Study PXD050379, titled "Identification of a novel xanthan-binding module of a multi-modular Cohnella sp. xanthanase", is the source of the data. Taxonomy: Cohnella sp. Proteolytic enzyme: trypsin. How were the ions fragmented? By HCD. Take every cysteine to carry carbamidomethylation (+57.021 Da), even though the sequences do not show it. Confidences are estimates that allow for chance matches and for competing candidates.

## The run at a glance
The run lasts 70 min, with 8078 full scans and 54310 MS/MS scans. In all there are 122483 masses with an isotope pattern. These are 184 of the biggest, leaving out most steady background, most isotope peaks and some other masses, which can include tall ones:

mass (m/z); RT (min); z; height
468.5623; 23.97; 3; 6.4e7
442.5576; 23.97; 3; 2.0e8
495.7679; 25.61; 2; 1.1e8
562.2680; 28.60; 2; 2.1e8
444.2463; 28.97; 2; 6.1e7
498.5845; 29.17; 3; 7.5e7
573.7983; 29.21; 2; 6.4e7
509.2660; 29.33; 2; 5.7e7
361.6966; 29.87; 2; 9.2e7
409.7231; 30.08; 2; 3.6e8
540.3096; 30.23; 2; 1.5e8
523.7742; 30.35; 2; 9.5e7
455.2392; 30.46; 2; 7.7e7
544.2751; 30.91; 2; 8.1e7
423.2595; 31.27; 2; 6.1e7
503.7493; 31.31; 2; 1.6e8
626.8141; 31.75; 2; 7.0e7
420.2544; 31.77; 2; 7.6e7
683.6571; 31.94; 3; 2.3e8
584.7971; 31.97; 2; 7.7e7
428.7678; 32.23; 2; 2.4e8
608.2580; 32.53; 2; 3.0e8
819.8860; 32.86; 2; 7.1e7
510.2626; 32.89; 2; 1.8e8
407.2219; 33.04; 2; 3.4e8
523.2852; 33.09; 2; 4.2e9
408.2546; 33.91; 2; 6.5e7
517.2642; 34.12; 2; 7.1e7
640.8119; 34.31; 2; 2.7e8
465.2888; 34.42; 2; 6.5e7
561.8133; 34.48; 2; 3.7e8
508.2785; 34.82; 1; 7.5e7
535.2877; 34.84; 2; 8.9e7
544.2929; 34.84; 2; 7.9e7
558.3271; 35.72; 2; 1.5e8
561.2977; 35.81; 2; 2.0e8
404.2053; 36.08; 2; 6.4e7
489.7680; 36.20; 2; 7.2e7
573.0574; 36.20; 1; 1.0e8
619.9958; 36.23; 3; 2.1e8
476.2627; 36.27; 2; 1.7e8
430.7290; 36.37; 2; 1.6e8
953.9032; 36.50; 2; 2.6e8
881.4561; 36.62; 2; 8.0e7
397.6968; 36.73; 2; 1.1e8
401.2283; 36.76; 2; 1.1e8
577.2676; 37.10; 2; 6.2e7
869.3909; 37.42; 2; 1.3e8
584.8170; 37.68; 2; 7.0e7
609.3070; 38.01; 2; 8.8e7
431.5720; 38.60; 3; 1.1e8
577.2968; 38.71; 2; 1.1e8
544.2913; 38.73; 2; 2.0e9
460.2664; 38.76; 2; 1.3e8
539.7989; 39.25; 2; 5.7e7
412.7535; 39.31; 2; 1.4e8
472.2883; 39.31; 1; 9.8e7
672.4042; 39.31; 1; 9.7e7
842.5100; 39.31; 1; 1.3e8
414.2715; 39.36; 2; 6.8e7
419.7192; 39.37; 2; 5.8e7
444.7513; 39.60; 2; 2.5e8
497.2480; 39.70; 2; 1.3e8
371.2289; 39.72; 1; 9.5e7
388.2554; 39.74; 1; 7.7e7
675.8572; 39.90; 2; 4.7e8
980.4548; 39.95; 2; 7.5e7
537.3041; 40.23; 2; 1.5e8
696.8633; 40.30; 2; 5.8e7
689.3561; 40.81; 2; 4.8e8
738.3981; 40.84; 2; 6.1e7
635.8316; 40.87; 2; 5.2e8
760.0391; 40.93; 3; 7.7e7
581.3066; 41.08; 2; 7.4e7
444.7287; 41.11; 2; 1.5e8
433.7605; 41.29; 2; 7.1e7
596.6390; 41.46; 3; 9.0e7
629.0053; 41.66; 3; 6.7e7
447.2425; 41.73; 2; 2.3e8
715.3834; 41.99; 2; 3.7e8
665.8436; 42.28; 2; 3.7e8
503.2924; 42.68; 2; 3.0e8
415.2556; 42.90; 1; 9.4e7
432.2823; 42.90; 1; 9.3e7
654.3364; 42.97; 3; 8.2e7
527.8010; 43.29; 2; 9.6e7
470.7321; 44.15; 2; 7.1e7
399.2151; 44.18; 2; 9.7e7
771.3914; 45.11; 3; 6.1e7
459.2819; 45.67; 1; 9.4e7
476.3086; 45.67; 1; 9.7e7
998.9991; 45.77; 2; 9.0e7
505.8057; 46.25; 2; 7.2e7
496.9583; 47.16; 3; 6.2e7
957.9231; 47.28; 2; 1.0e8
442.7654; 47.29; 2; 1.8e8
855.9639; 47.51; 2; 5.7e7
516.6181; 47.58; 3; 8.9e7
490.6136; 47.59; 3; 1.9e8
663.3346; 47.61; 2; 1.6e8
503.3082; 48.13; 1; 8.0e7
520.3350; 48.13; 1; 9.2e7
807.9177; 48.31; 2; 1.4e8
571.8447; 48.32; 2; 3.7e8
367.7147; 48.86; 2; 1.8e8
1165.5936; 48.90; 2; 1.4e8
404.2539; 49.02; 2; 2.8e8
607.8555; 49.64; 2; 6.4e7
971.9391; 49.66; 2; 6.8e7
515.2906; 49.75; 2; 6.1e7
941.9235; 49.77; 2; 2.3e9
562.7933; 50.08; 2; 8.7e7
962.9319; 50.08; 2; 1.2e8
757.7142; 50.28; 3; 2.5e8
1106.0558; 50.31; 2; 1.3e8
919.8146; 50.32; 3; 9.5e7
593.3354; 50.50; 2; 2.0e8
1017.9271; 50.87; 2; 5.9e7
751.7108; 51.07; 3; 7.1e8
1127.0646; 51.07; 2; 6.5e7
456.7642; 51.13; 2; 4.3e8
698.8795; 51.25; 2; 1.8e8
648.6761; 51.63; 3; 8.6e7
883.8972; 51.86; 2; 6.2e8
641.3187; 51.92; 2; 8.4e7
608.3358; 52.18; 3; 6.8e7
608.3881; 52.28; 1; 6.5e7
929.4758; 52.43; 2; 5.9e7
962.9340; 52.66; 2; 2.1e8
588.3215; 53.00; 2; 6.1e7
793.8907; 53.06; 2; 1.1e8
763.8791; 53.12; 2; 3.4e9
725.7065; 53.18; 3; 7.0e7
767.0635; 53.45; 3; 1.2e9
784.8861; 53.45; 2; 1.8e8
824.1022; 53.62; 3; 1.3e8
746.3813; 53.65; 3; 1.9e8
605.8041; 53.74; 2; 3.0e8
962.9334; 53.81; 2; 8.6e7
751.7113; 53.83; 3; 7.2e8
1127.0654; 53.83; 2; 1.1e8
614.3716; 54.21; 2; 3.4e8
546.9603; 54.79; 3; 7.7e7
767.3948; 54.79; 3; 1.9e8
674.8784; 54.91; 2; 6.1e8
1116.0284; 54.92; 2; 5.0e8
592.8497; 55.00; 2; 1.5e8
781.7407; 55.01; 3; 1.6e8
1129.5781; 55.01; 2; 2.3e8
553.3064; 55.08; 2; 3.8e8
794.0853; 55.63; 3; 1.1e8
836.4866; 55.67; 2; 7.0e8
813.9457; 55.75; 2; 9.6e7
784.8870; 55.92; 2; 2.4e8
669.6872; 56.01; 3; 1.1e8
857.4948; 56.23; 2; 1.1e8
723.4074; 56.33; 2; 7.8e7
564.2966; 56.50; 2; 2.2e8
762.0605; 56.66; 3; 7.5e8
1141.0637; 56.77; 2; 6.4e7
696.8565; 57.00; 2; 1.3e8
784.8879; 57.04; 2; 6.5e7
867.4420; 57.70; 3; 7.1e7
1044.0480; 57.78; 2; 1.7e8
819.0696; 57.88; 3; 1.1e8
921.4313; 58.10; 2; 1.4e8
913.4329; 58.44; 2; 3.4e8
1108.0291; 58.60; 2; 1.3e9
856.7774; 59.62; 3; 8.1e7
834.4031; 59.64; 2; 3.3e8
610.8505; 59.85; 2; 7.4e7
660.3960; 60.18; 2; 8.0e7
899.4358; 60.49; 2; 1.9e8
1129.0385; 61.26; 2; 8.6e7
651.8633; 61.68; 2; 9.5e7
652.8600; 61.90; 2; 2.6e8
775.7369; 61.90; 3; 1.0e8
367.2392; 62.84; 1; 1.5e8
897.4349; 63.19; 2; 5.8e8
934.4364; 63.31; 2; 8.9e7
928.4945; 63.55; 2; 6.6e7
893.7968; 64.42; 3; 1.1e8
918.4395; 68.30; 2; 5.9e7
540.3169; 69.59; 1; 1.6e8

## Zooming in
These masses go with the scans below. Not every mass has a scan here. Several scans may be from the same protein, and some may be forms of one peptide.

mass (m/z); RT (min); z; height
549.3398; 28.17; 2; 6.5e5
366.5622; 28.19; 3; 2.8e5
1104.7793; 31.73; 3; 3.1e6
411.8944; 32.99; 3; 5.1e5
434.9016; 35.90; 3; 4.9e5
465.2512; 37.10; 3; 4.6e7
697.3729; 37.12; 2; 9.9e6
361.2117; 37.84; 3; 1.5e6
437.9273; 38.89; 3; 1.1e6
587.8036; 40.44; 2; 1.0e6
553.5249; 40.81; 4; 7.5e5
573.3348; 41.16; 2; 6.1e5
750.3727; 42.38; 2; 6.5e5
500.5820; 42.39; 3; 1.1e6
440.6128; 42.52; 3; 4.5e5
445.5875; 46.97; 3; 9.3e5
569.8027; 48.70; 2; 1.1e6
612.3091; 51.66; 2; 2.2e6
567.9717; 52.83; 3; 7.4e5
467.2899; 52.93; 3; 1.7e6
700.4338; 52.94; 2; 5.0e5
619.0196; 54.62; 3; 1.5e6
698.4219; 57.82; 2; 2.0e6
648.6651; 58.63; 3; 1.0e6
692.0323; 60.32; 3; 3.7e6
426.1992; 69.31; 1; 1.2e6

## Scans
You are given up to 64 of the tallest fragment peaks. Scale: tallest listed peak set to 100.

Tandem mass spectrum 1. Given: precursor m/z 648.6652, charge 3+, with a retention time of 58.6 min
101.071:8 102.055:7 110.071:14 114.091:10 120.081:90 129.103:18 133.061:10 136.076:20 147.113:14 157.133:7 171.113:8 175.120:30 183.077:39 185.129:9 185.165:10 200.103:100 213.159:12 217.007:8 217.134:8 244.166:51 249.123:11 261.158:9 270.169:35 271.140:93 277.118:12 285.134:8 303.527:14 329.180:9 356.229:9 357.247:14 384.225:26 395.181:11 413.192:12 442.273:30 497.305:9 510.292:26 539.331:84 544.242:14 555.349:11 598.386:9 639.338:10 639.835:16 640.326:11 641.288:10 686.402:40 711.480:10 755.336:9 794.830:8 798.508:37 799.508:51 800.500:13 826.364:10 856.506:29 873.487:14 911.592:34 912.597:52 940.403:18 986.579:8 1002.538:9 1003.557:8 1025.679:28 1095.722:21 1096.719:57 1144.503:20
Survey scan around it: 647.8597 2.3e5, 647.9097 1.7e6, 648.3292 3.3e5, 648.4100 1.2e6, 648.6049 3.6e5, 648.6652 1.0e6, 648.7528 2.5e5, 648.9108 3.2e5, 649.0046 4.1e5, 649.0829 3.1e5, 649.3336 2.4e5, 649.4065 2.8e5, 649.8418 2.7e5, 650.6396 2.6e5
Fragment annotation: {"175.120": "y1", "442.273": "y4", "539.331": "y5", "270.169": "y5++", "686.402": "y6", "856.506": "y8", "1003.557": "y9", "285.134": "b2", "413.192": "b3", "641.288": "b5", "755.336": "b6", "826.364": "b7", "940.403": "b8", "544.242": "b9++", "1144.503": "b10", "395.181": "b3-H2O", "101.071": "Imm-Q", "110.071": "Imm-H", "120.081": "Imm-F"}
Peptide call: HFQPMNANFGLFPPLGR selected as M+1
Conf.: high
Protein: Methylenetetrahydrofolate--tRNA-(uracil-5-)-methyltransferase TrmFO (trmFO, A0ABT6TI16, Cohnella hashimotonis)

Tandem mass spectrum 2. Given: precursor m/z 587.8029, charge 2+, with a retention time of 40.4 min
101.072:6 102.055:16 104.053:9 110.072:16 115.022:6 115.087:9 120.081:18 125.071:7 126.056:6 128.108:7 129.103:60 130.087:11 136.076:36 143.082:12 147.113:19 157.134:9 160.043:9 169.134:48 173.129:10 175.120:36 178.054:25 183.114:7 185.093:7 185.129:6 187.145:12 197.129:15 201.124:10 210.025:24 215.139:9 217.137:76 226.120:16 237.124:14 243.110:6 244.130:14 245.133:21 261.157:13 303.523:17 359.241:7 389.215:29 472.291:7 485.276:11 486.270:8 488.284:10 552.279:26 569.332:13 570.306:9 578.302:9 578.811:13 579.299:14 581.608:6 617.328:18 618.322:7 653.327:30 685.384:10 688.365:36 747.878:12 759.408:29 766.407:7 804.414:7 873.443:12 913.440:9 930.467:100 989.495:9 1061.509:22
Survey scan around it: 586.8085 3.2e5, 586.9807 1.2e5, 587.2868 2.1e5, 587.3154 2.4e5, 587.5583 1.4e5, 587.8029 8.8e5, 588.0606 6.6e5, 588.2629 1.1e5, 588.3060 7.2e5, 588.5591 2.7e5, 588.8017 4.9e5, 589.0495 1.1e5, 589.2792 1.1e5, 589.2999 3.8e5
Fragment annotation: {"175.120": "y1", "359.241": "y3", "488.284": "y4", "617.328": "y5", "688.365": "y6", "759.408": "y7", "873.443": "y8", "930.467": "y9", "1061.509": "y10", "245.133": "b2", "913.440": "y9-NH3", "217.137": "a2", "243.110": "internal GNA", "102.055": "Imm-E", "104.053": "Imm-M"}
Peptide call: IMGNAAEEALR
Conf.: high
Protein: Beta-ketoacyl-[acyl-carrier-protein] synthase III (fabH, A0ABT6THI1, Cohnella hashimotonis)

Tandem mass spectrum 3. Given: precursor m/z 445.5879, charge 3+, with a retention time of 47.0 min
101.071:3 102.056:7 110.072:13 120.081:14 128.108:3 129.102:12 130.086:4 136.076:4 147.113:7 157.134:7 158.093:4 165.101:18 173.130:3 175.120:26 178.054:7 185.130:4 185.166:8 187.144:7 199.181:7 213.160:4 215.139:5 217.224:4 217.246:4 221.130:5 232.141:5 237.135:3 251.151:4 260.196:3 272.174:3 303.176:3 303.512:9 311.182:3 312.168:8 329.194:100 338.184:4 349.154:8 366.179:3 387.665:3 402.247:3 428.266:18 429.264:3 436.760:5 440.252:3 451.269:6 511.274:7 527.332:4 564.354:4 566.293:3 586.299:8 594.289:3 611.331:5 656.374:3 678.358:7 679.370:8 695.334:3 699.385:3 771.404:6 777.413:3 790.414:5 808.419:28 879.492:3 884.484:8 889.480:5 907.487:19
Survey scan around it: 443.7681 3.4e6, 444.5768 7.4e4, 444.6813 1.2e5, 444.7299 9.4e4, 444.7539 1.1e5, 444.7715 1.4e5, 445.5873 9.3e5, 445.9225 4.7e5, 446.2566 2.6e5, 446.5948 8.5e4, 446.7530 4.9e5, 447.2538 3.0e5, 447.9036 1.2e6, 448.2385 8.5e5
Fragment annotation: {"175.120": "y1", "232.141": "y2", "329.194": "y3", "165.101": "y3++", "428.266": "y4", "527.332": "y5", "656.374": "y6", "771.404": "y7", "884.484": "y8", "511.274": "y9++", "611.331": "y11++", "215.139": "b2", "451.269": "b4", "564.354": "b5", "679.370": "b6", "808.419": "b7", "907.487": "b8", "158.093": "y1-NH3", "311.182": "y3-H2O", "312.168": "y3-NH3", "790.414": "b7-H2O", "889.480": "b8-H2O", "187.144": "a2", "879.492": "a8", "237.135": "internal VH", "251.151": "internal HL", "338.184": "internal TVH", "366.179": "internal HLD", "102.056": "Imm-E", "110.072": "Imm-H"}
Peptide call: LTVHLDEVVPGR
Conf.: high
Protein: Sugar phosphate isomerase/epimerase family protein (KB449_14835, A0ABT6THD0, Cohnella hashimotonis)

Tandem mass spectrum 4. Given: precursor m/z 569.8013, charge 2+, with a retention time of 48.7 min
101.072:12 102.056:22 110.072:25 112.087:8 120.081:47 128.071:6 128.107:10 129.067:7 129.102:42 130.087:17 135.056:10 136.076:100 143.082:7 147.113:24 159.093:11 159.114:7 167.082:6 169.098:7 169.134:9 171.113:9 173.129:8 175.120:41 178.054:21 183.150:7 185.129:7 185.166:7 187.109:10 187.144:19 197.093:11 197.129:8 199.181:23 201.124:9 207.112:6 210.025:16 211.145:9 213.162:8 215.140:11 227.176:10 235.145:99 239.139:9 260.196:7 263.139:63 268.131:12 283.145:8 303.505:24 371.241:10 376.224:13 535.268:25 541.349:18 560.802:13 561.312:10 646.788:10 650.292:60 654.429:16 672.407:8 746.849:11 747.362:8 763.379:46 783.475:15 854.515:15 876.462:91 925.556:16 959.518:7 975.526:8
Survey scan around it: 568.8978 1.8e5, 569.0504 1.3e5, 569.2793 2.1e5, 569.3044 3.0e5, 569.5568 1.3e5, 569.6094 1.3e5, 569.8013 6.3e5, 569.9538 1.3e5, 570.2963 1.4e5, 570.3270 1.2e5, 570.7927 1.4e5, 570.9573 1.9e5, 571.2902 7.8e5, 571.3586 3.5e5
Fragment annotation: {"175.120": "y1", "535.268": "y5", "650.292": "y6", "763.379": "y7", "876.462": "y8", "975.526": "y9", "263.139": "b2", "376.224": "b3", "235.145": "a2", "560.802": "precursor-H2O++", "101.072": "internal AG-CO", "129.067": "internal AG", "185.166": "internal VL-CO", "199.181": "internal LI-CO", "213.162": "internal VL", "227.176": "internal LI", "112.087": "Imm-R-NH3", "136.076": "Imm-Y"}
Peptide call: YVLIDTAGMR
Conf.: high
Protein: GTPase Der (der, A0ABT6THY6, Cohnella hashimotonis)

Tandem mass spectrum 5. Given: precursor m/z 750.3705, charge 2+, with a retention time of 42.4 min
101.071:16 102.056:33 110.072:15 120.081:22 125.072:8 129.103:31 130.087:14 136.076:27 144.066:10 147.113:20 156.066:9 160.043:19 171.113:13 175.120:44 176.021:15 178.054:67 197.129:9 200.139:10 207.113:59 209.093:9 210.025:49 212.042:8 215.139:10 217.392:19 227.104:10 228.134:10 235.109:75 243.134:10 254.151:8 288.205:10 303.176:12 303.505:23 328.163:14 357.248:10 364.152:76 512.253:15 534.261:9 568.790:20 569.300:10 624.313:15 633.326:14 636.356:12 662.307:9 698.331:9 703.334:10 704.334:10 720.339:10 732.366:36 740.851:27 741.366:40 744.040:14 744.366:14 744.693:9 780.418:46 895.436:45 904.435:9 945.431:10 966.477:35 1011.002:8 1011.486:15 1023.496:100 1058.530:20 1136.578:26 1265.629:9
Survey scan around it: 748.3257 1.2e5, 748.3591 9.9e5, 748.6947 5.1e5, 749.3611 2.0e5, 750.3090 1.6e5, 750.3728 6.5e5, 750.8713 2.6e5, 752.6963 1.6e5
Fragment annotation: {"175.120": "y1", "288.205": "y2", "636.356": "y6", "780.418": "y8", "895.436": "y9", "966.477": "y10", "1023.496": "y11", "512.253": "y11++", "1136.578": "y12", "568.790": "y12++", "1265.629": "y13", "633.326": "y13++", "235.109": "b2", "364.152": "b3", "534.261": "b5", "624.313": "y13-H2O++", "698.331": "y14-NH3++", "207.113": "a2", "741.366": "precursor-H2O++", "171.113": "internal LG", "215.139": "internal EL-CO", "243.134": "internal EL", "102.056": "Imm-E", "110.072": "Imm-H", "120.081": "Imm-F"}
Peptide call: SFELGADGSGGPHLR
Conf.: high
Protein: Beta-ketoacyl-[acyl-carrier-protein] synthase III (fabH, A0ABT6THI1, Cohnella hashimotonis)

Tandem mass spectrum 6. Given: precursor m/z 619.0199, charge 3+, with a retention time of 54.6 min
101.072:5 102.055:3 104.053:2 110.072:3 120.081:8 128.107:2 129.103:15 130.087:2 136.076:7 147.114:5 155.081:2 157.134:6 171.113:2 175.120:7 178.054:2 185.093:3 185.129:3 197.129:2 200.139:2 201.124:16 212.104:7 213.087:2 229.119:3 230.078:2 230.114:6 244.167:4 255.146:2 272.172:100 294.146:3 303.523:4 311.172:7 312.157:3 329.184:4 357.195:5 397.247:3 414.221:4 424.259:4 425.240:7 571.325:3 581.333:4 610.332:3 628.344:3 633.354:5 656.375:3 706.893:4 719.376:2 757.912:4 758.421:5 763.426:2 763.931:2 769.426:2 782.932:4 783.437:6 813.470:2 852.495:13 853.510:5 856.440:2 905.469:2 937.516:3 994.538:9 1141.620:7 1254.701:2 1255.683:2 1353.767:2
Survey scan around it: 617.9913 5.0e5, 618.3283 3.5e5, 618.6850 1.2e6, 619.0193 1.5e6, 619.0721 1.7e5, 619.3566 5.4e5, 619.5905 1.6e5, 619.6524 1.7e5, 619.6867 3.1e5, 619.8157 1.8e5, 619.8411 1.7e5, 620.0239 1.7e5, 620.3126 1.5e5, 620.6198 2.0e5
Fragment annotation: {"175.120": "y1", "272.172": "y2", "656.375": "y6", "852.495": "y8", "633.354": "y12++", "706.893": "y13++", "763.426": "y14++", "230.114": "b2", "329.184": "b3", "1255.683": "b12", "628.344": "b12++", "255.146": "y2-NH3", "581.333": "y5-H2O", "212.104": "b2-H2O", "213.087": "b2-NH3", "311.172": "b3-H2O", "312.157": "b3-NH3", "424.259": "b4-H2O", "425.240": "b4-NH3", "571.325": "b5-H2O", "856.440": "b8-H2O", "782.932": "b15-H2O++", "783.437": "b15-NH3++", "101.072": "a1", "155.081": "internal GP", "171.113": "internal GL", "197.129": "internal PV", "201.124": "internal TV", "357.195": "internal PMK", "414.221": "internal GPMK", "104.053": "Imm-M", "120.081": "Imm-F", "763.931": "y14++ M+1"}
Peptide call: QTVLFGPMKPVGLVDPR selected as M+1
Conf.: high
Protein: Methylenetetrahydrofolate--tRNA-(uracil-5-)-methyltransferase TrmFO (trmFO, A0ABT6TI16, Cohnella hashimotonis)

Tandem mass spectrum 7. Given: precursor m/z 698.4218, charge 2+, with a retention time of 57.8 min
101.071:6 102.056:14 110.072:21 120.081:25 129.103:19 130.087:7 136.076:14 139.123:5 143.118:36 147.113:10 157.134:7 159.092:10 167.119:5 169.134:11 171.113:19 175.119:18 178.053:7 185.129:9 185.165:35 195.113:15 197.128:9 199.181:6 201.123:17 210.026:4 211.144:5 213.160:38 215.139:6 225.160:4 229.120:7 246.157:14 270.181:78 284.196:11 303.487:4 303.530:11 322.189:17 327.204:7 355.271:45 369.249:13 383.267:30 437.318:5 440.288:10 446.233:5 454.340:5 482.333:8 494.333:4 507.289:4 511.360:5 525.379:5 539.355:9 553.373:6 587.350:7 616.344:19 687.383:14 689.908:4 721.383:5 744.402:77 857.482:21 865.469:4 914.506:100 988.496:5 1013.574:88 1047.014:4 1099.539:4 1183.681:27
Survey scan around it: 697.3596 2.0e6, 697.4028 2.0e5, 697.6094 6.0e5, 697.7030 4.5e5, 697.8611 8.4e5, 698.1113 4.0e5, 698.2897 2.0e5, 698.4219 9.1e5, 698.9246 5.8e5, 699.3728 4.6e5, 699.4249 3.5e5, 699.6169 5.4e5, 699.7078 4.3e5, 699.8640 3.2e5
Fragment annotation: {"175.119": "y1", "246.157": "y2", "446.233": "y4", "616.344": "y6", "687.383": "y7", "744.402": "y8", "857.482": "y9", "914.506": "y10", "1013.574": "y11", "507.289": "y11++", "1183.681": "y13", "213.160": "b2", "270.181": "b3", "383.267": "b4", "482.333": "b5", "539.355": "b6", "185.165": "a2", "355.271": "a4", "454.340": "a5", "511.360": "a6", "689.908": "precursor-NH3++", "143.118": "internal LG-CO", "157.134": "internal IA-CO", "171.113": "internal LG", "185.129": "internal IA", "284.196": "internal LGI", "327.204": "internal GIVG", "102.056": "Imm-E"}
Peptide call: VLGIVGLGAGIAEAR
Conf.: high
Protein: Phosphoribosylamine--glycine ligase (purD, A0ABT6TQI4, Cohnella hashimotonis)

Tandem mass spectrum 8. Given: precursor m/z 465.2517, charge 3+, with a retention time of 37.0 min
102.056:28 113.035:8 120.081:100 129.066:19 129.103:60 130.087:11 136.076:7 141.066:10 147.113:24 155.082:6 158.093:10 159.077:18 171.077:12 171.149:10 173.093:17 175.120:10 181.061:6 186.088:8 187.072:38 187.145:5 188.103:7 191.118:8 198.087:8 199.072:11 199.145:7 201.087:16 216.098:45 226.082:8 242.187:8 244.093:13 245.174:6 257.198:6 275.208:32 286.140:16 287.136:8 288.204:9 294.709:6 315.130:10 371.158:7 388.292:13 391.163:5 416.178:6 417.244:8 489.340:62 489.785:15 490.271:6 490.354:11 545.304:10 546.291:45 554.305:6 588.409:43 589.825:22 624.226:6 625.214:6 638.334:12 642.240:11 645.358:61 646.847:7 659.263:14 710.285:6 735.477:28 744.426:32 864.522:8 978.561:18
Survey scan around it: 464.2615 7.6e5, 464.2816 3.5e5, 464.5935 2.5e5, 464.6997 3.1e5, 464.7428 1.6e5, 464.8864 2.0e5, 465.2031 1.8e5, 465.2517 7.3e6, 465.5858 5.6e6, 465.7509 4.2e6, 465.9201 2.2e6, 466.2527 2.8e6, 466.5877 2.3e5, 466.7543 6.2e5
Fragment annotation: {"147.113": "y1", "275.208": "y2", "388.292": "y3", "489.340": "y4", "245.174": "y4++", "588.409": "y5", "294.709": "y5++", "735.477": "y6", "864.522": "y7", "978.561": "y8", "489.785": "y8++", "554.305": "y9++", "589.825": "y10++", "646.847": "y11++", "216.098": "b2", "287.136": "b3", "416.178": "b4", "659.263": "b6", "129.103": "y1-H2O", "130.087": "y1-NH3", "257.198": "y2-H2O", "545.304": "y9-H2O++", "638.334": "y11-NH3++", "198.087": "b2-H2O", "199.072": "b2-NH3", "642.240": "b6-NH3", "188.103": "a2", "158.093": "internal NA-CO", "173.093": "internal AE-CO", "186.088": "internal NA", "201.087": "internal AE", "226.082": "internal EN-H2O", "242.187": "internal IK", "244.093": "internal EN", "315.130": "internal NAE", "391.163": "internal NEF", "102.056": "Imm-E", "120.081": "Imm-F"}
Peptide call: TNAENEFVTIKK
Conf.: high
Protein: Keratin, type II cytoskeletal 1 (KRT1, P04264, Homo sapiens) (or a close relative), a common contaminant

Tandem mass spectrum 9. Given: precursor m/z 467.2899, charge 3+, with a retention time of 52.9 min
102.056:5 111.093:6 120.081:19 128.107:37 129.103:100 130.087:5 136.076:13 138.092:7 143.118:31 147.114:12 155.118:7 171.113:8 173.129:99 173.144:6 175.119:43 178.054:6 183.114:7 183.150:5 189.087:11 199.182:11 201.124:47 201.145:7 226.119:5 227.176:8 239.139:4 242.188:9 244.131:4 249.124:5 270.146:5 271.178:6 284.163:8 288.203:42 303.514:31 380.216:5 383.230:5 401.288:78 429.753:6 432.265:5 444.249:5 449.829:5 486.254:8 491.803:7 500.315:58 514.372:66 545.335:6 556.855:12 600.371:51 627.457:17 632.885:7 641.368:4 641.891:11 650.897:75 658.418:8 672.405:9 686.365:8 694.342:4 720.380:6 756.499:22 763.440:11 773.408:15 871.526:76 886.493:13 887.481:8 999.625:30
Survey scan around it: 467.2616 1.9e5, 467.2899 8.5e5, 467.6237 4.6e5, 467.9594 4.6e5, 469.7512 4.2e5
Fragment annotation: {"175.119": "y1", "288.203": "y2", "401.288": "y3", "201.145": "y3++", "514.372": "y4", "999.625": "y8", "500.315": "y8++", "556.855": "y9++", "201.124": "b3++", "886.493": "b7", "271.178": "y2-NH3", "491.803": "y8-NH3++", "383.230": "b3-H2O", "102.056": "Imm-E"}
Peptide call: MRLVTERLIIR
Conf.: fairly high
Protein: RimJ/RimL family protein N-acetyltransferase (DFP98_13144, A0A3D9ICS2, Cohnella phaseoli)

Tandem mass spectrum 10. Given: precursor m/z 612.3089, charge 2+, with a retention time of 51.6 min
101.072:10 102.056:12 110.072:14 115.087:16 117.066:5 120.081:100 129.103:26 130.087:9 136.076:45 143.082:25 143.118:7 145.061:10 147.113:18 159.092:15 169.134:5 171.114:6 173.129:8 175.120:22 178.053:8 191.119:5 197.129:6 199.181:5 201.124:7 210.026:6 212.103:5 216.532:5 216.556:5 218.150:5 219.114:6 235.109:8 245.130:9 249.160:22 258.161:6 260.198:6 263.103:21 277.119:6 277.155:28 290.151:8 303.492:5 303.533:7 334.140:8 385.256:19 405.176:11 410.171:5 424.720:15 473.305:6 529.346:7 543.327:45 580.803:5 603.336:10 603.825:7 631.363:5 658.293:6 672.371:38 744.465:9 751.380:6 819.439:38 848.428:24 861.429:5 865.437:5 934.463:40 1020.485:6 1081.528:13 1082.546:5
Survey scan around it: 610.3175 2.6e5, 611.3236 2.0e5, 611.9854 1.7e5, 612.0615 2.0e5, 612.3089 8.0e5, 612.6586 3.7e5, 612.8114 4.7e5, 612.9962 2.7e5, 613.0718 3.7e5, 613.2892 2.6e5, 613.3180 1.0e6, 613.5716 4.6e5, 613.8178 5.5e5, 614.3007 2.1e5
Fragment annotation: {"175.120": "y1", "385.256": "y3", "543.327": "y5", "672.371": "y6", "819.439": "y7", "934.463": "y8", "1081.528": "y9", "143.082": "b2", "290.151": "b3", "405.176": "b4", "115.087": "a2", "191.119": "internal AF-CO", "219.114": "internal AF", "235.109": "internal FD-CO", "263.103": "internal FD", "277.119": "internal FE", "334.140": "internal AFD", "410.171": "internal FDF", "102.056": "Imm-E", "120.081": "Imm-F"}
Peptide call: AAFDFEGTPLR
Conf.: high
Protein: GTPase Der (der, A0ABT6THY6, Cohnella hashimotonis)

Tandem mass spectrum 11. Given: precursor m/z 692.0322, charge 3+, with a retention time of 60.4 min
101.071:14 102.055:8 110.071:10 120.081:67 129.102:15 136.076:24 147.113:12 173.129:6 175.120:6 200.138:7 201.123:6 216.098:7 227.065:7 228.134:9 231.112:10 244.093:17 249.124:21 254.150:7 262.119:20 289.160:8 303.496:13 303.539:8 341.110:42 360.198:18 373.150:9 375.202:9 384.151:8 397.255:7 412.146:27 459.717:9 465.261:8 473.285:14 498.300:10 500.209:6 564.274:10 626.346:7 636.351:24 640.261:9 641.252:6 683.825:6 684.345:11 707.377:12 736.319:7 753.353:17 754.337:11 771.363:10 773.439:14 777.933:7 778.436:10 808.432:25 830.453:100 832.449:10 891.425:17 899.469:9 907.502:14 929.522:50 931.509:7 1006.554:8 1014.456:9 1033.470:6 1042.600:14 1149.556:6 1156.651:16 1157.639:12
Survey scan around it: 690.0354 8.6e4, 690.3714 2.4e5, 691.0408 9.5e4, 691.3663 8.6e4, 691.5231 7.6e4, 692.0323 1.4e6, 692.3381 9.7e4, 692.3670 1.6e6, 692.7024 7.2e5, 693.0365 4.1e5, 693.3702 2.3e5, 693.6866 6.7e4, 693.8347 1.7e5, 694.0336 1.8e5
Fragment annotation: {"147.113": "y1", "397.255": "y3", "498.300": "y4", "773.439": "y6", "830.453": "y7", "929.522": "y8", "465.261": "y8++", "1042.600": "y9", "1156.651": "y10", "244.093": "b2", "500.209": "b5", "771.363": "b8", "129.102": "y1-H2O", "227.065": "b2-NH3", "341.110": "b3-NH3", "412.146": "b4-NH3", "640.261": "b7-H2O", "641.252": "b7-NH3", "753.353": "b8-H2O", "754.337": "b8-NH3", "1014.456": "b10-H2O", "101.071": "a1", "216.098": "a2", "200.138": "internal NL-CO", "228.134": "internal NL", "262.119": "internal FN", "375.202": "internal LFN", "110.071": "Imm-H", "120.081": "Imm-F"}
Peptide call: QDNAAGTLFNLVGFQTHLK
Conf.: high
Protein: Methylenetetrahydrofolate--tRNA-(uracil-5-)-methyltransferase TrmFO (trmFO, A0ABT6TI16, Cohnella hashimotonis)

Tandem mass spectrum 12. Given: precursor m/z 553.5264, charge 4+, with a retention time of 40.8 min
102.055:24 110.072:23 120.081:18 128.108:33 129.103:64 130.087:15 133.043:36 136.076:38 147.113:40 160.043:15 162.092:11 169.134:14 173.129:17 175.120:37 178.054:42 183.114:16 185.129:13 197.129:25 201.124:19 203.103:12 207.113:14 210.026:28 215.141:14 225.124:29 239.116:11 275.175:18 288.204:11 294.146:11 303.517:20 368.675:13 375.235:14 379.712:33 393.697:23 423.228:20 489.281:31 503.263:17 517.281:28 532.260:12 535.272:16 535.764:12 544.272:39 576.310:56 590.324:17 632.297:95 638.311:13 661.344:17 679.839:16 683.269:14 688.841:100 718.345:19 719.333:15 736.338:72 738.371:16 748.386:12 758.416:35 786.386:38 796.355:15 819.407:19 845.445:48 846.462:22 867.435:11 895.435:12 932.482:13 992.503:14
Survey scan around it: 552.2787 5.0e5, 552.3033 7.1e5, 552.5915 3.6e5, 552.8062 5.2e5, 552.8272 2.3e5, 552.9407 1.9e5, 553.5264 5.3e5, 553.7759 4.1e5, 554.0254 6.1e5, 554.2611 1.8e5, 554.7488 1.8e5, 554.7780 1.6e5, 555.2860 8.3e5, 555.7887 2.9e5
Fragment annotation: {"175.120": "y1", "288.204": "y2", "375.235": "y3", "489.281": "y4", "576.310": "y5", "736.338": "y6", "368.675": "y6++", "544.272": "b5", "532.260": "b9++", "632.297": "b11++", "688.841": "b12++", "738.371": "b13++", "679.839": "b12-H2O++", "102.055": "Imm-E", "110.072": "Imm-H", "120.081": "Imm-F", "133.043": "Imm-C(cam)"}
Peptide call: TPAHHTDRFAELVCSNSLR
Conf.: high
Protein: Methylenetetrahydrofolate--tRNA-(uracil-5-)-methyltransferase TrmFO (trmFO, A0ABT6TI16, Cohnella hashimotonis)

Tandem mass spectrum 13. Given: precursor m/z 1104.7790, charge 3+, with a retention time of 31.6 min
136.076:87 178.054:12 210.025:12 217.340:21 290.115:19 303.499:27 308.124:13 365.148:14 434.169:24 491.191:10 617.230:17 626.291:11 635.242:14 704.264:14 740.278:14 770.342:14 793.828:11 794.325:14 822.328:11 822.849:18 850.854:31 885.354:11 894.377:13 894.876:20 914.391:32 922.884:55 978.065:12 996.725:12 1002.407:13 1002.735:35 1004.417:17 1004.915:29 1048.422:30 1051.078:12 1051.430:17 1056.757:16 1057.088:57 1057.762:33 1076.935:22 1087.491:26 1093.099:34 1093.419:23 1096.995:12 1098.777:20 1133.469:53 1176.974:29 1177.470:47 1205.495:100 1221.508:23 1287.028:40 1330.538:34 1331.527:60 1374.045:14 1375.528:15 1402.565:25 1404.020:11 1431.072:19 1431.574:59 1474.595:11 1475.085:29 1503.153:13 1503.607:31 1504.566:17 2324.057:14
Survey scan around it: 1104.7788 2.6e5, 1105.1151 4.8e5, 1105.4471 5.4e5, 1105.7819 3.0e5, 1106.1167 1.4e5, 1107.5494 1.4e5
Fragment annotation: {"626.291": "y6", "770.342": "y8", "914.391": "y10", "1221.508": "y13", "793.828": "y18++", "822.328": "y19++", "850.854": "y20++", "894.377": "y21++", "922.884": "y22++", "1004.417": "y23++", "1133.469": "y27++", "1176.974": "y28++", "1205.495": "y29++", "1287.028": "y30++", "1330.538": "y31++", "1374.045": "y32++", "1402.565": "y33++", "1474.595": "y35++", "1002.407": "y36+++", "1056.757": "y37+++", "308.124": "b3", "365.148": "b4", "740.278": "b9", "1431.072": "b35++", "290.115": "b3-H2O", "434.169": "b5-H2O", "491.191": "b6-H2O", "635.242": "b8-H2O", "885.354": "b10-H2O", "1098.777": "precursor-H2O+++", "136.076": "Imm-Y", "794.325": "y18++ M+1", "894.876": "y21++ M+1", "1002.735": "y36+++ M+1", "1004.915": "y23++ M+1", "1177.470": "y28++ M+1", "1431.574": "b35++ M+1", "1475.085": "y35++ M+1"}
Peptide call: GSYGSGGSSYGSGGGSYGSGGGGGGHGSYGSGSSSGGYR
Conf.: high
Protein: Keratin, type II cytoskeletal 1 (KRT1, P04264, Homo sapiens) (or a close relative), a common contaminant

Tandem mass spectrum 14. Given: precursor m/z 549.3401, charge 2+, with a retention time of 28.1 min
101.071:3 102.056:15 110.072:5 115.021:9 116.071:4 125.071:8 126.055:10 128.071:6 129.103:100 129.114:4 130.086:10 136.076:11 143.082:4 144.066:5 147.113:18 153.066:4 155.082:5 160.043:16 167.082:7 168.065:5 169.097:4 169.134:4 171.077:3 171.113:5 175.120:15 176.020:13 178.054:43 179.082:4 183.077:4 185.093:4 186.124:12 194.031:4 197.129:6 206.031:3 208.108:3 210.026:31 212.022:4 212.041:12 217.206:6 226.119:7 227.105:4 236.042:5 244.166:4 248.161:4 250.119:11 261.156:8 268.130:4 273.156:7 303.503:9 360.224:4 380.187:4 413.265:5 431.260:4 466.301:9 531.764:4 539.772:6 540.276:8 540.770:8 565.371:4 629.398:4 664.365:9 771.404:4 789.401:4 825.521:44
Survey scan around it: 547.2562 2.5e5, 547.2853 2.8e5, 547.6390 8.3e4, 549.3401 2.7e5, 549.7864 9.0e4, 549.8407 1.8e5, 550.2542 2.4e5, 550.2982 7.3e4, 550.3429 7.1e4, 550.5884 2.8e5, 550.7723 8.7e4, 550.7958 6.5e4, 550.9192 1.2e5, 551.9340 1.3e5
Fragment annotation: {"147.113": "y1", "261.156": "y2", "360.224": "y3", "431.260": "y4", "629.398": "y6", "825.521": "y8", "413.265": "y8++", "273.156": "b3", "129.103": "y1-H2O", "130.086": "y1-NH3"}
Peptide call: SGKPVVVAVNK
Conf.: high
Protein: GTPase Der (der, A0ABT6THY6, Cohnella hashimotonis)

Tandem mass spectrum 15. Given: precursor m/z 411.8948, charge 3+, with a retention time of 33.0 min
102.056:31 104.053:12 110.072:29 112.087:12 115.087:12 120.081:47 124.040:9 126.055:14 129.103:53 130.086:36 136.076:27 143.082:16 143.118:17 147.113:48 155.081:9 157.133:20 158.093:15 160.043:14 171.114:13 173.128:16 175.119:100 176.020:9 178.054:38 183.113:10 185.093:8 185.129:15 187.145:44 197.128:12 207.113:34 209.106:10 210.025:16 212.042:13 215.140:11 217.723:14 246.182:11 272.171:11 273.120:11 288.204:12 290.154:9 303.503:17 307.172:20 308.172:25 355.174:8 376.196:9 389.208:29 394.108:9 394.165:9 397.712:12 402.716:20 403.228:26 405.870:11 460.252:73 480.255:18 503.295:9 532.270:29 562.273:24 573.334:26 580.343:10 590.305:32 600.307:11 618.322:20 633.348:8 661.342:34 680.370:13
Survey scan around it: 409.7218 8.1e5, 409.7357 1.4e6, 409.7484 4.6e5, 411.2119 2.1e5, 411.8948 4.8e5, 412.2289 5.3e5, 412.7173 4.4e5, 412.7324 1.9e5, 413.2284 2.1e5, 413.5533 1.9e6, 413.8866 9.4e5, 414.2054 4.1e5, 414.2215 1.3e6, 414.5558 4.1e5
Fragment annotation: {"175.119": "y1", "460.252": "y4", "573.334": "y5", "209.106": "b2", "308.172": "b3", "590.305": "b7", "661.342": "b8", "158.093": "y1-NH3", "273.120": "y2-NH3", "633.348": "a8", "110.072": "Imm-H", "112.087": "Imm-R-NH3"}
Peptide call: HAVPAGGALAVDR
Conf.: fairly high
Protein: Methylenetetrahydrofolate--tRNA-(uracil-5-)-methyltransferase TrmFO (trmFO, A0ABT6TI16, Cohnella hashimotonis)

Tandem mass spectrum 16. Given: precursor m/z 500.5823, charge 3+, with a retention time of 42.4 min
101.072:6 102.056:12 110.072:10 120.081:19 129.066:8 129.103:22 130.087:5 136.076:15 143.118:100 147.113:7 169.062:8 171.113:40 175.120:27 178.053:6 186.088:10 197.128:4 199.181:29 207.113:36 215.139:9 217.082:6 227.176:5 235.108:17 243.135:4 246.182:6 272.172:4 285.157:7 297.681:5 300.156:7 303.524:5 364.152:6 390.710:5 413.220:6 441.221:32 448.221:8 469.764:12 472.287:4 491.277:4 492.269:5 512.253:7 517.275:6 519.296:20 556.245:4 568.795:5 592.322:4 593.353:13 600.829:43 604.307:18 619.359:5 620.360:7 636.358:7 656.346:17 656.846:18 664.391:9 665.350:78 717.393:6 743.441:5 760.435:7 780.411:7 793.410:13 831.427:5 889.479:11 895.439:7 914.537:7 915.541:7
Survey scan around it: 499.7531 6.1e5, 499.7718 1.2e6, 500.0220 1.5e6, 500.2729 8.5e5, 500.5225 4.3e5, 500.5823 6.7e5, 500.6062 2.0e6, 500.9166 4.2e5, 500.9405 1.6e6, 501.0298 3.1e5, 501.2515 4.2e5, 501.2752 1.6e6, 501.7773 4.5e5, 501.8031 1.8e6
Same neutral mass as scan 5, at another charge and at about the same time. The peaks in common include that scan's b2, b3, y1, y6, y8, y9, y11++ and y12++.
Fragment annotation: {"175.120": "y1", "636.358": "y6", "780.411": "y8", "390.710": "y8++", "895.439": "y9", "448.221": "y9++", "512.253": "y11++", "568.795": "y12++", "235.108": "b2", "364.152": "b3", "207.113": "a2", "102.056": "Imm-E", "110.072": "Imm-H", "120.081": "Imm-F"}
Peptide call: SFELGADGSGGPHLR
Conf.: high
Protein: Beta-ketoacyl-[acyl-carrier-protein] synthase III (fabH, A0ABT6THI1, Cohnella hashimotonis)

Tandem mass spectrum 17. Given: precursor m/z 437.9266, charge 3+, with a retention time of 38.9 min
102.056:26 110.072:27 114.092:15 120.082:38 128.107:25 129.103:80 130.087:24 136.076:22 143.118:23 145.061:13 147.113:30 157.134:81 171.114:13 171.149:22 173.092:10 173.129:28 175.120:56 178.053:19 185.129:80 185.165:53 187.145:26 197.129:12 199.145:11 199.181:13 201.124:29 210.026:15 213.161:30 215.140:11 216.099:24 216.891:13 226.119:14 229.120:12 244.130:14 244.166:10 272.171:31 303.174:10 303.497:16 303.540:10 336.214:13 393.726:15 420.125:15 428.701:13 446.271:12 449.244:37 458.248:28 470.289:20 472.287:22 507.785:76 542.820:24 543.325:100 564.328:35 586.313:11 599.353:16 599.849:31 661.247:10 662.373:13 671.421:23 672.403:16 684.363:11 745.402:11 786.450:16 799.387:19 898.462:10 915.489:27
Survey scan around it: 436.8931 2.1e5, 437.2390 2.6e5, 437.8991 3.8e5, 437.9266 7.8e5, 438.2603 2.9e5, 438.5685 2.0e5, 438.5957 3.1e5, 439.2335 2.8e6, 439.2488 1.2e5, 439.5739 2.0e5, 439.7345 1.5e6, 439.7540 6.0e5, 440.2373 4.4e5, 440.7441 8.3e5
Fragment annotation: {"175.120": "y1", "446.271": "y4", "543.325": "y5", "272.171": "y5++", "671.421": "y6", "336.214": "y6++", "786.450": "y7", "393.726": "y7++", "915.489": "y8", "458.248": "y8++", "507.785": "y9++", "564.328": "y10++", "599.849": "y11++", "185.129": "b2", "898.462": "y8-NH3", "449.244": "y8-H2O++", "157.134": "a2", "143.118": "internal GI-CO", "171.114": "internal GI", "185.165": "internal IV-CO", "187.145": "internal IT-CO", "197.129": "internal IT-H2O", "201.124": "internal VE-CO", "213.161": "internal IV", "215.140": "internal IT", "229.120": "internal VE", "244.130": "internal DK", "102.056": "Imm-E"}
Peptide call: LAIVEDKPGITR
Conf.: high
Protein: GTPase Der (der, A0ABT6THY6, Cohnella hashimotonis)

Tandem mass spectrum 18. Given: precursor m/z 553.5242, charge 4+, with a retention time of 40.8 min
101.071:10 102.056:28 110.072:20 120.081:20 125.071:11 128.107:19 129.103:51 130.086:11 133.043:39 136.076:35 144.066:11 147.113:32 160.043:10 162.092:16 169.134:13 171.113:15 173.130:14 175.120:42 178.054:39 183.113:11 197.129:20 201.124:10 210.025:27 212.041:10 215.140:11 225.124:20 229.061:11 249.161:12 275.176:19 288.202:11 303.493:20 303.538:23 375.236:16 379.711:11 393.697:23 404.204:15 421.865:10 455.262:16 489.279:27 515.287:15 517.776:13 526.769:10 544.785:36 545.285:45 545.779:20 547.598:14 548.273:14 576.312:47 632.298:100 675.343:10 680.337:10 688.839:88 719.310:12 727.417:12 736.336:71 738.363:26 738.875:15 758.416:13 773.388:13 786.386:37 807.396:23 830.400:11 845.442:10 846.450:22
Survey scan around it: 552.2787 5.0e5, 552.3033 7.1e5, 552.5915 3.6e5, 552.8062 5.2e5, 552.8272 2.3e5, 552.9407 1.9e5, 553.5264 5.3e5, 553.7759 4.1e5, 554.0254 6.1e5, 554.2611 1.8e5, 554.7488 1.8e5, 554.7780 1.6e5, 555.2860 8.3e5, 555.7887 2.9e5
The same precursor as scan 12 and at about the same time. Shared peaks include that scan's b12++, b13++, y1, y2, y3, y4, y5 and y6.
Fragment annotation: {"175.120": "y1", "288.202": "y2", "375.236": "y3", "489.279": "y4", "576.312": "y5", "736.336": "y6", "632.298": "b11++", "421.865": "b11+++", "688.839": "b12++", "738.363": "b13++", "719.310": "y6-NH3", "680.337": "b12-NH3++", "171.113": "a2", "102.056": "Imm-E", "110.072": "Imm-H", "120.081": "Imm-F", "133.043": "Imm-C(cam)"}
Peptide call: TPAHHTDRFAELVCSNSLR
Conf.: fairly high
Protein: Methylenetetrahydrofolate--tRNA-(uracil-5-)-methyltransferase TrmFO (trmFO, A0ABT6TI16, Cohnella hashimotonis)

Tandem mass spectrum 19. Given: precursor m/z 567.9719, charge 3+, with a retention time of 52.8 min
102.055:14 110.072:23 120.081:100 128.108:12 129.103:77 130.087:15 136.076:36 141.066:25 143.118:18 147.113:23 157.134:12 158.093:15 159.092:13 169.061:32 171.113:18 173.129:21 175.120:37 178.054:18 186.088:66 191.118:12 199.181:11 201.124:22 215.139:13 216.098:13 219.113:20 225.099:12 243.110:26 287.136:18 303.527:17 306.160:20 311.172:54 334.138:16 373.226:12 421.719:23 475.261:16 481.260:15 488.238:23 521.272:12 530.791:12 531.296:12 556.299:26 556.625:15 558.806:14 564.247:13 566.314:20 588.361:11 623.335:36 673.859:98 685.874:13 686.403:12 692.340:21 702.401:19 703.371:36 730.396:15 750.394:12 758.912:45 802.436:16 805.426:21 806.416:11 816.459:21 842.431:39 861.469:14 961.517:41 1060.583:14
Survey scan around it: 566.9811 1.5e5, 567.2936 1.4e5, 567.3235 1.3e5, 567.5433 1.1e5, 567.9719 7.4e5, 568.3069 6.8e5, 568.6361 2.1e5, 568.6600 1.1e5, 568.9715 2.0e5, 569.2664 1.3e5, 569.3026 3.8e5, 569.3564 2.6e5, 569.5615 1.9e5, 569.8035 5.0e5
Fragment annotation: {"175.120": "y1", "306.160": "y2", "564.247": "y4", "692.340": "y5", "805.426": "y6", "961.517": "y8", "481.260": "y8++", "1060.583": "y9", "530.791": "y9++", "566.314": "y10++", "623.335": "y11++", "673.859": "y12++", "730.396": "y13++", "758.912": "y14++", "186.088": "b2", "243.110": "b3", "750.394": "y14-NH3++", "169.061": "b2-NH3", "225.099": "b3-H2O", "158.093": "a2", "287.136": "internal TNA", "102.055": "Imm-E", "531.296": "y9++ M+1"}
Peptide call: ANGLTNAVGVLKEEMR
Conf.: high
Protein: Methylenetetrahydrofolate--tRNA-(uracil-5-)-methyltransferase TrmFO (trmFO, A0ABT6TI16, Cohnella hashimotonis)

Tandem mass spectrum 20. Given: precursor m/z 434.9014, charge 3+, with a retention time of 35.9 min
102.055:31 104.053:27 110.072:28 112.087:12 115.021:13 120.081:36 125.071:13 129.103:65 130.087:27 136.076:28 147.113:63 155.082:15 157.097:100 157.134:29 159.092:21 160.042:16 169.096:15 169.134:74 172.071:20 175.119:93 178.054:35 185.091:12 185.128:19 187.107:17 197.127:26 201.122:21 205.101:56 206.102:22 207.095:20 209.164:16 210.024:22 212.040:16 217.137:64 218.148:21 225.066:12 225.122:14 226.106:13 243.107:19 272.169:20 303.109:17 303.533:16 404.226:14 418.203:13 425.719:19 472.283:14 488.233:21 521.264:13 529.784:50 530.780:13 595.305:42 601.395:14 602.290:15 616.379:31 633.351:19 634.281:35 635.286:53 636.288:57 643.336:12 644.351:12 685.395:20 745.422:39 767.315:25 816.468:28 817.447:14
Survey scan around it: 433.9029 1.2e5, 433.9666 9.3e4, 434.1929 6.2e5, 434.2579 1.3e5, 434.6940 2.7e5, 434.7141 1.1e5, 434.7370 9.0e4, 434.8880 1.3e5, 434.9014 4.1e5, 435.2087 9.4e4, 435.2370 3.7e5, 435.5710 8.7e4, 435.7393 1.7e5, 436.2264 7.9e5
Fragment annotation: {"147.113": "y1", "616.379": "y5", "745.422": "y6", "529.784": "y10++", "595.305": "y11++", "129.103": "y1-H2O", "130.087": "y1-NH3", "217.137": "a2", "243.107": "internal GNA", "102.055": "Imm-E", "104.053": "Imm-M", "112.087": "Imm-R-NH3"}
Peptide call: IMGNAAEEALRK
Conf.: high
Protein: Beta-ketoacyl-[acyl-carrier-protein] synthase III (fabH, A0ABT6THI1, Cohnella hashimotonis)

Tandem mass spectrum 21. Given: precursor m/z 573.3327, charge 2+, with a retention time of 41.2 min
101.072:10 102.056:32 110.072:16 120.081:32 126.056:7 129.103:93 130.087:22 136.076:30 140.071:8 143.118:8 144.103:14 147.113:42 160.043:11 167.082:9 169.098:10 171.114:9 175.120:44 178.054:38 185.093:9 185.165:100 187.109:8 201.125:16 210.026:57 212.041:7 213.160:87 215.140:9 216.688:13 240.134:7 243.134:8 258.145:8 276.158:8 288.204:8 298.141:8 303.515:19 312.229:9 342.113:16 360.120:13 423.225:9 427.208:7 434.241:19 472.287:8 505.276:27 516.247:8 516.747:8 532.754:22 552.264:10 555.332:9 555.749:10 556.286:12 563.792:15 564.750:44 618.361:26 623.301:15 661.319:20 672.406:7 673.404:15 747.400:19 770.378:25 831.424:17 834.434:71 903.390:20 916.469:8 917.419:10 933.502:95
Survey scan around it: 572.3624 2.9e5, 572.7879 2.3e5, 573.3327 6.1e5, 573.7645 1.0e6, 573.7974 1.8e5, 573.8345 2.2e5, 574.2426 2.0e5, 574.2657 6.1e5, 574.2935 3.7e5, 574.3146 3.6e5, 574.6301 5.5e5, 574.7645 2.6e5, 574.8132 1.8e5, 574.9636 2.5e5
Fragment annotation: {"175.120": "y1", "434.241": "y4", "505.276": "y5", "618.361": "y6", "747.400": "y7", "834.434": "y8", "933.502": "y9", "213.160": "b2", "312.229": "b3", "916.469": "y9-NH3", "185.165": "a2", "102.056": "Imm-E"}
Peptide call: VIVSEIAGTTR
Conf.: high
Protein: GTPase Der (der, A0ABT6THY6, Cohnella hashimotonis)

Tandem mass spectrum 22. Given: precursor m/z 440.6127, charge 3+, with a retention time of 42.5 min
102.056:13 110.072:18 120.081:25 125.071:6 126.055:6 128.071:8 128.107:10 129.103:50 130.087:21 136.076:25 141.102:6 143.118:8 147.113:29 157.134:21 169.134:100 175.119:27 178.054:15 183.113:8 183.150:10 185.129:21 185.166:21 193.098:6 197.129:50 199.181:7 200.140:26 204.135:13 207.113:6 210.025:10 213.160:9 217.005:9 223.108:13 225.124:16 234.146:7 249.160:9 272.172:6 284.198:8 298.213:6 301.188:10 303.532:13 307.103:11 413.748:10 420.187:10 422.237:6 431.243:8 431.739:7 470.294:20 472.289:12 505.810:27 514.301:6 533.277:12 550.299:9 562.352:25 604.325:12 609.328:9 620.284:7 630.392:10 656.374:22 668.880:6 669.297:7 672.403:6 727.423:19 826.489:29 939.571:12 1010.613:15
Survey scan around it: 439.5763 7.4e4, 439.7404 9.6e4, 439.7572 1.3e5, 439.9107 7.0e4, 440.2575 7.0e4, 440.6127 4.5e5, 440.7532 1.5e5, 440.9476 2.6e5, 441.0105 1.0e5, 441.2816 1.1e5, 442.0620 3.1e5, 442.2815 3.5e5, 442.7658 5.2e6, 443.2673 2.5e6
Fragment annotation: {"147.113": "y1", "204.135": "y2", "514.301": "y5", "727.423": "y7", "826.489": "y8", "413.748": "y8++", "939.571": "y9", "470.294": "y9++", "1010.613": "y10", "505.810": "y10++", "562.352": "y11++", "197.129": "b2", "129.103": "y1-H2O", "130.087": "y1-NH3", "169.134": "a2", "284.198": "internal VIA", "298.213": "internal IAI"}
Peptide call: PVIAIVGRPNVGK
Conf.: high
Protein: GTPase Der (der, A0ABT6THY6, Cohnella hashimotonis)

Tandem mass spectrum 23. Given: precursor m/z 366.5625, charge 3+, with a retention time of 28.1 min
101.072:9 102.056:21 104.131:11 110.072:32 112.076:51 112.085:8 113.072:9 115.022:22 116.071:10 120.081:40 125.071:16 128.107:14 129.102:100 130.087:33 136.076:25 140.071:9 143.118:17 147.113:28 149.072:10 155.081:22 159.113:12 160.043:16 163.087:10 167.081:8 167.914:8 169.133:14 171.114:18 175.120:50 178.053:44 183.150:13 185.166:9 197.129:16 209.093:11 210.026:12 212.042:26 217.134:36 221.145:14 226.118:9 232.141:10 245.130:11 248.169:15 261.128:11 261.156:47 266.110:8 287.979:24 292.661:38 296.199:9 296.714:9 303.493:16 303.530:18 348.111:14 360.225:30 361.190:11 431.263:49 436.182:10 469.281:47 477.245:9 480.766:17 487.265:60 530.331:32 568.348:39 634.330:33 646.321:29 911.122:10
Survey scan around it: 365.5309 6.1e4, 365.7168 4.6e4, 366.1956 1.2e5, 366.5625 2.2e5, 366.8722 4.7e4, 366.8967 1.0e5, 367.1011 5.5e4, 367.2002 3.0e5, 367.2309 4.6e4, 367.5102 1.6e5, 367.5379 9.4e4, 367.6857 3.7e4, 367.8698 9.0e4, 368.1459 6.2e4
The same neutral mass as scan 14, in a different charge state and at about the same time. Shared peaks include scan 14's y1, y2, y3 and y4.
Fragment annotation: {"147.113": "y1", "261.156": "y2", "360.225": "y3", "431.263": "y4", "530.331": "y5", "469.281": "b5", "568.348": "b6", "129.102": "y1-H2O", "130.087": "y1-NH3", "296.199": "internal PVV"}
Peptide call: SGKPVVVAVNK
Conf.: high
Protein: GTPase Der (der, A0ABT6THY6, Cohnella hashimotonis)

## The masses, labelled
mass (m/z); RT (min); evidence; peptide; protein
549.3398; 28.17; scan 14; SGKPVVVAVNK; der
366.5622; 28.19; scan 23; SGKPVVVAVNK; der
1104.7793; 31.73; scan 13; GSYGSGGSSYGSGGGSYGSGGGGGGHGSYGSGSSSGGYR; KRT1 of Homo sapiens (or a close relative), a contaminant
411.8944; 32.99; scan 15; HAVPAGGALAVDR; trmFO
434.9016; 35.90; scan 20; IMGNAAEEALRK; fabH
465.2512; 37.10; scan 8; TNAENEFVTIKK; KRT1 of Homo sapiens (or a close relative), a contaminant
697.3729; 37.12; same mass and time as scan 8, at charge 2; TNAENEFVTIKK; KRT1 of Homo sapiens (or a close relative), a contaminant
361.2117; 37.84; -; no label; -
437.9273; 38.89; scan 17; LAIVEDKPGITR; der
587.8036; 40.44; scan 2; IMGNAAEEALR; fabH
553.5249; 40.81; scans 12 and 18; TPAHHTDRFAELVCSNSLR; trmFO
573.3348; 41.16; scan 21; VIVSEIAGTTR; der
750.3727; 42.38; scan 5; SFELGADGSGGPHLR; fabH
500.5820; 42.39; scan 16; SFELGADGSGGPHLR; fabH
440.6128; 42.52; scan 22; PVIAIVGRPNVGK; der
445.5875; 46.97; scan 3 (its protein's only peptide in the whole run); LTVHLDEVVPGR; Sugar phosphate isomerase/epimerase family protein (A0ABT6THD0) (rests on one peptide)
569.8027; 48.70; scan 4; YVLIDTAGMR; der
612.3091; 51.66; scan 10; AAFDFEGTPLR; der
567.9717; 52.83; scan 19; ANGLTNAVGVLKEEMR; trmFO
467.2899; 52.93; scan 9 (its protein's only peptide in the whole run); MRLVTERLIIR; RimJ/RimL family protein N-acetyltransferase (A0A3D9ICS2) (rests on one peptide)
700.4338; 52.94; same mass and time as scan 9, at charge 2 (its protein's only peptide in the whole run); MRLVTERLIIR; RimJ/RimL family protein N-acetyltransferase (A0A3D9ICS2) (rests on one peptide)
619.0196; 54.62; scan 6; QTVLFGPMKPVGLVDPR selected as M+1; trmFO
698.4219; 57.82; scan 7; VLGIVGLGAGIAEAR; purD
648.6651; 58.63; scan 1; HFQPMNANFGLFPPLGR selected as M+1; trmFO
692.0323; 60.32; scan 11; QDNAAGTLFNLVGFQTHLK; trmFO
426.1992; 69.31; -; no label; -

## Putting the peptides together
- Scans 1, 6, 11, 12, 15, 18 and 19: 6 peptides of Methylenetetrahydrofolate--tRNA-(uracil-5-)-methyltransferase TrmFO (trmFO, A0ABT6TI16, Cohnella hashimotonis). These scans cover residues 43-77, 90-102, 242-258, 271-289 and 396-412 of its 444 residues.
- Scans 2, 5, 16 and 20: 3 peptides of Beta-ketoacyl-[acyl-carrier-protein] synthase III (fabH, A0ABT6THI1, Cohnella hashimotonis). These scans cover residues 180-194 and 230-241 of its 328 residues.
- Scans 4, 10, 14, 17, 21, 22 and 23: 6 peptides of GTPase Der (der, A0ABT6THY6, Cohnella hashimotonis). These scans cover residues 4-16, 28-39, 111-121, 202-212, 226-235 and 420-430 of its 440 residues.
- Scans 8 and 13: 2 peptides of Keratin, type II cytoskeletal 1 (KRT1, P04264, Homo sapiens), a common contaminant. These scans cover residues 278-289 and 550-588 of its 644 residues.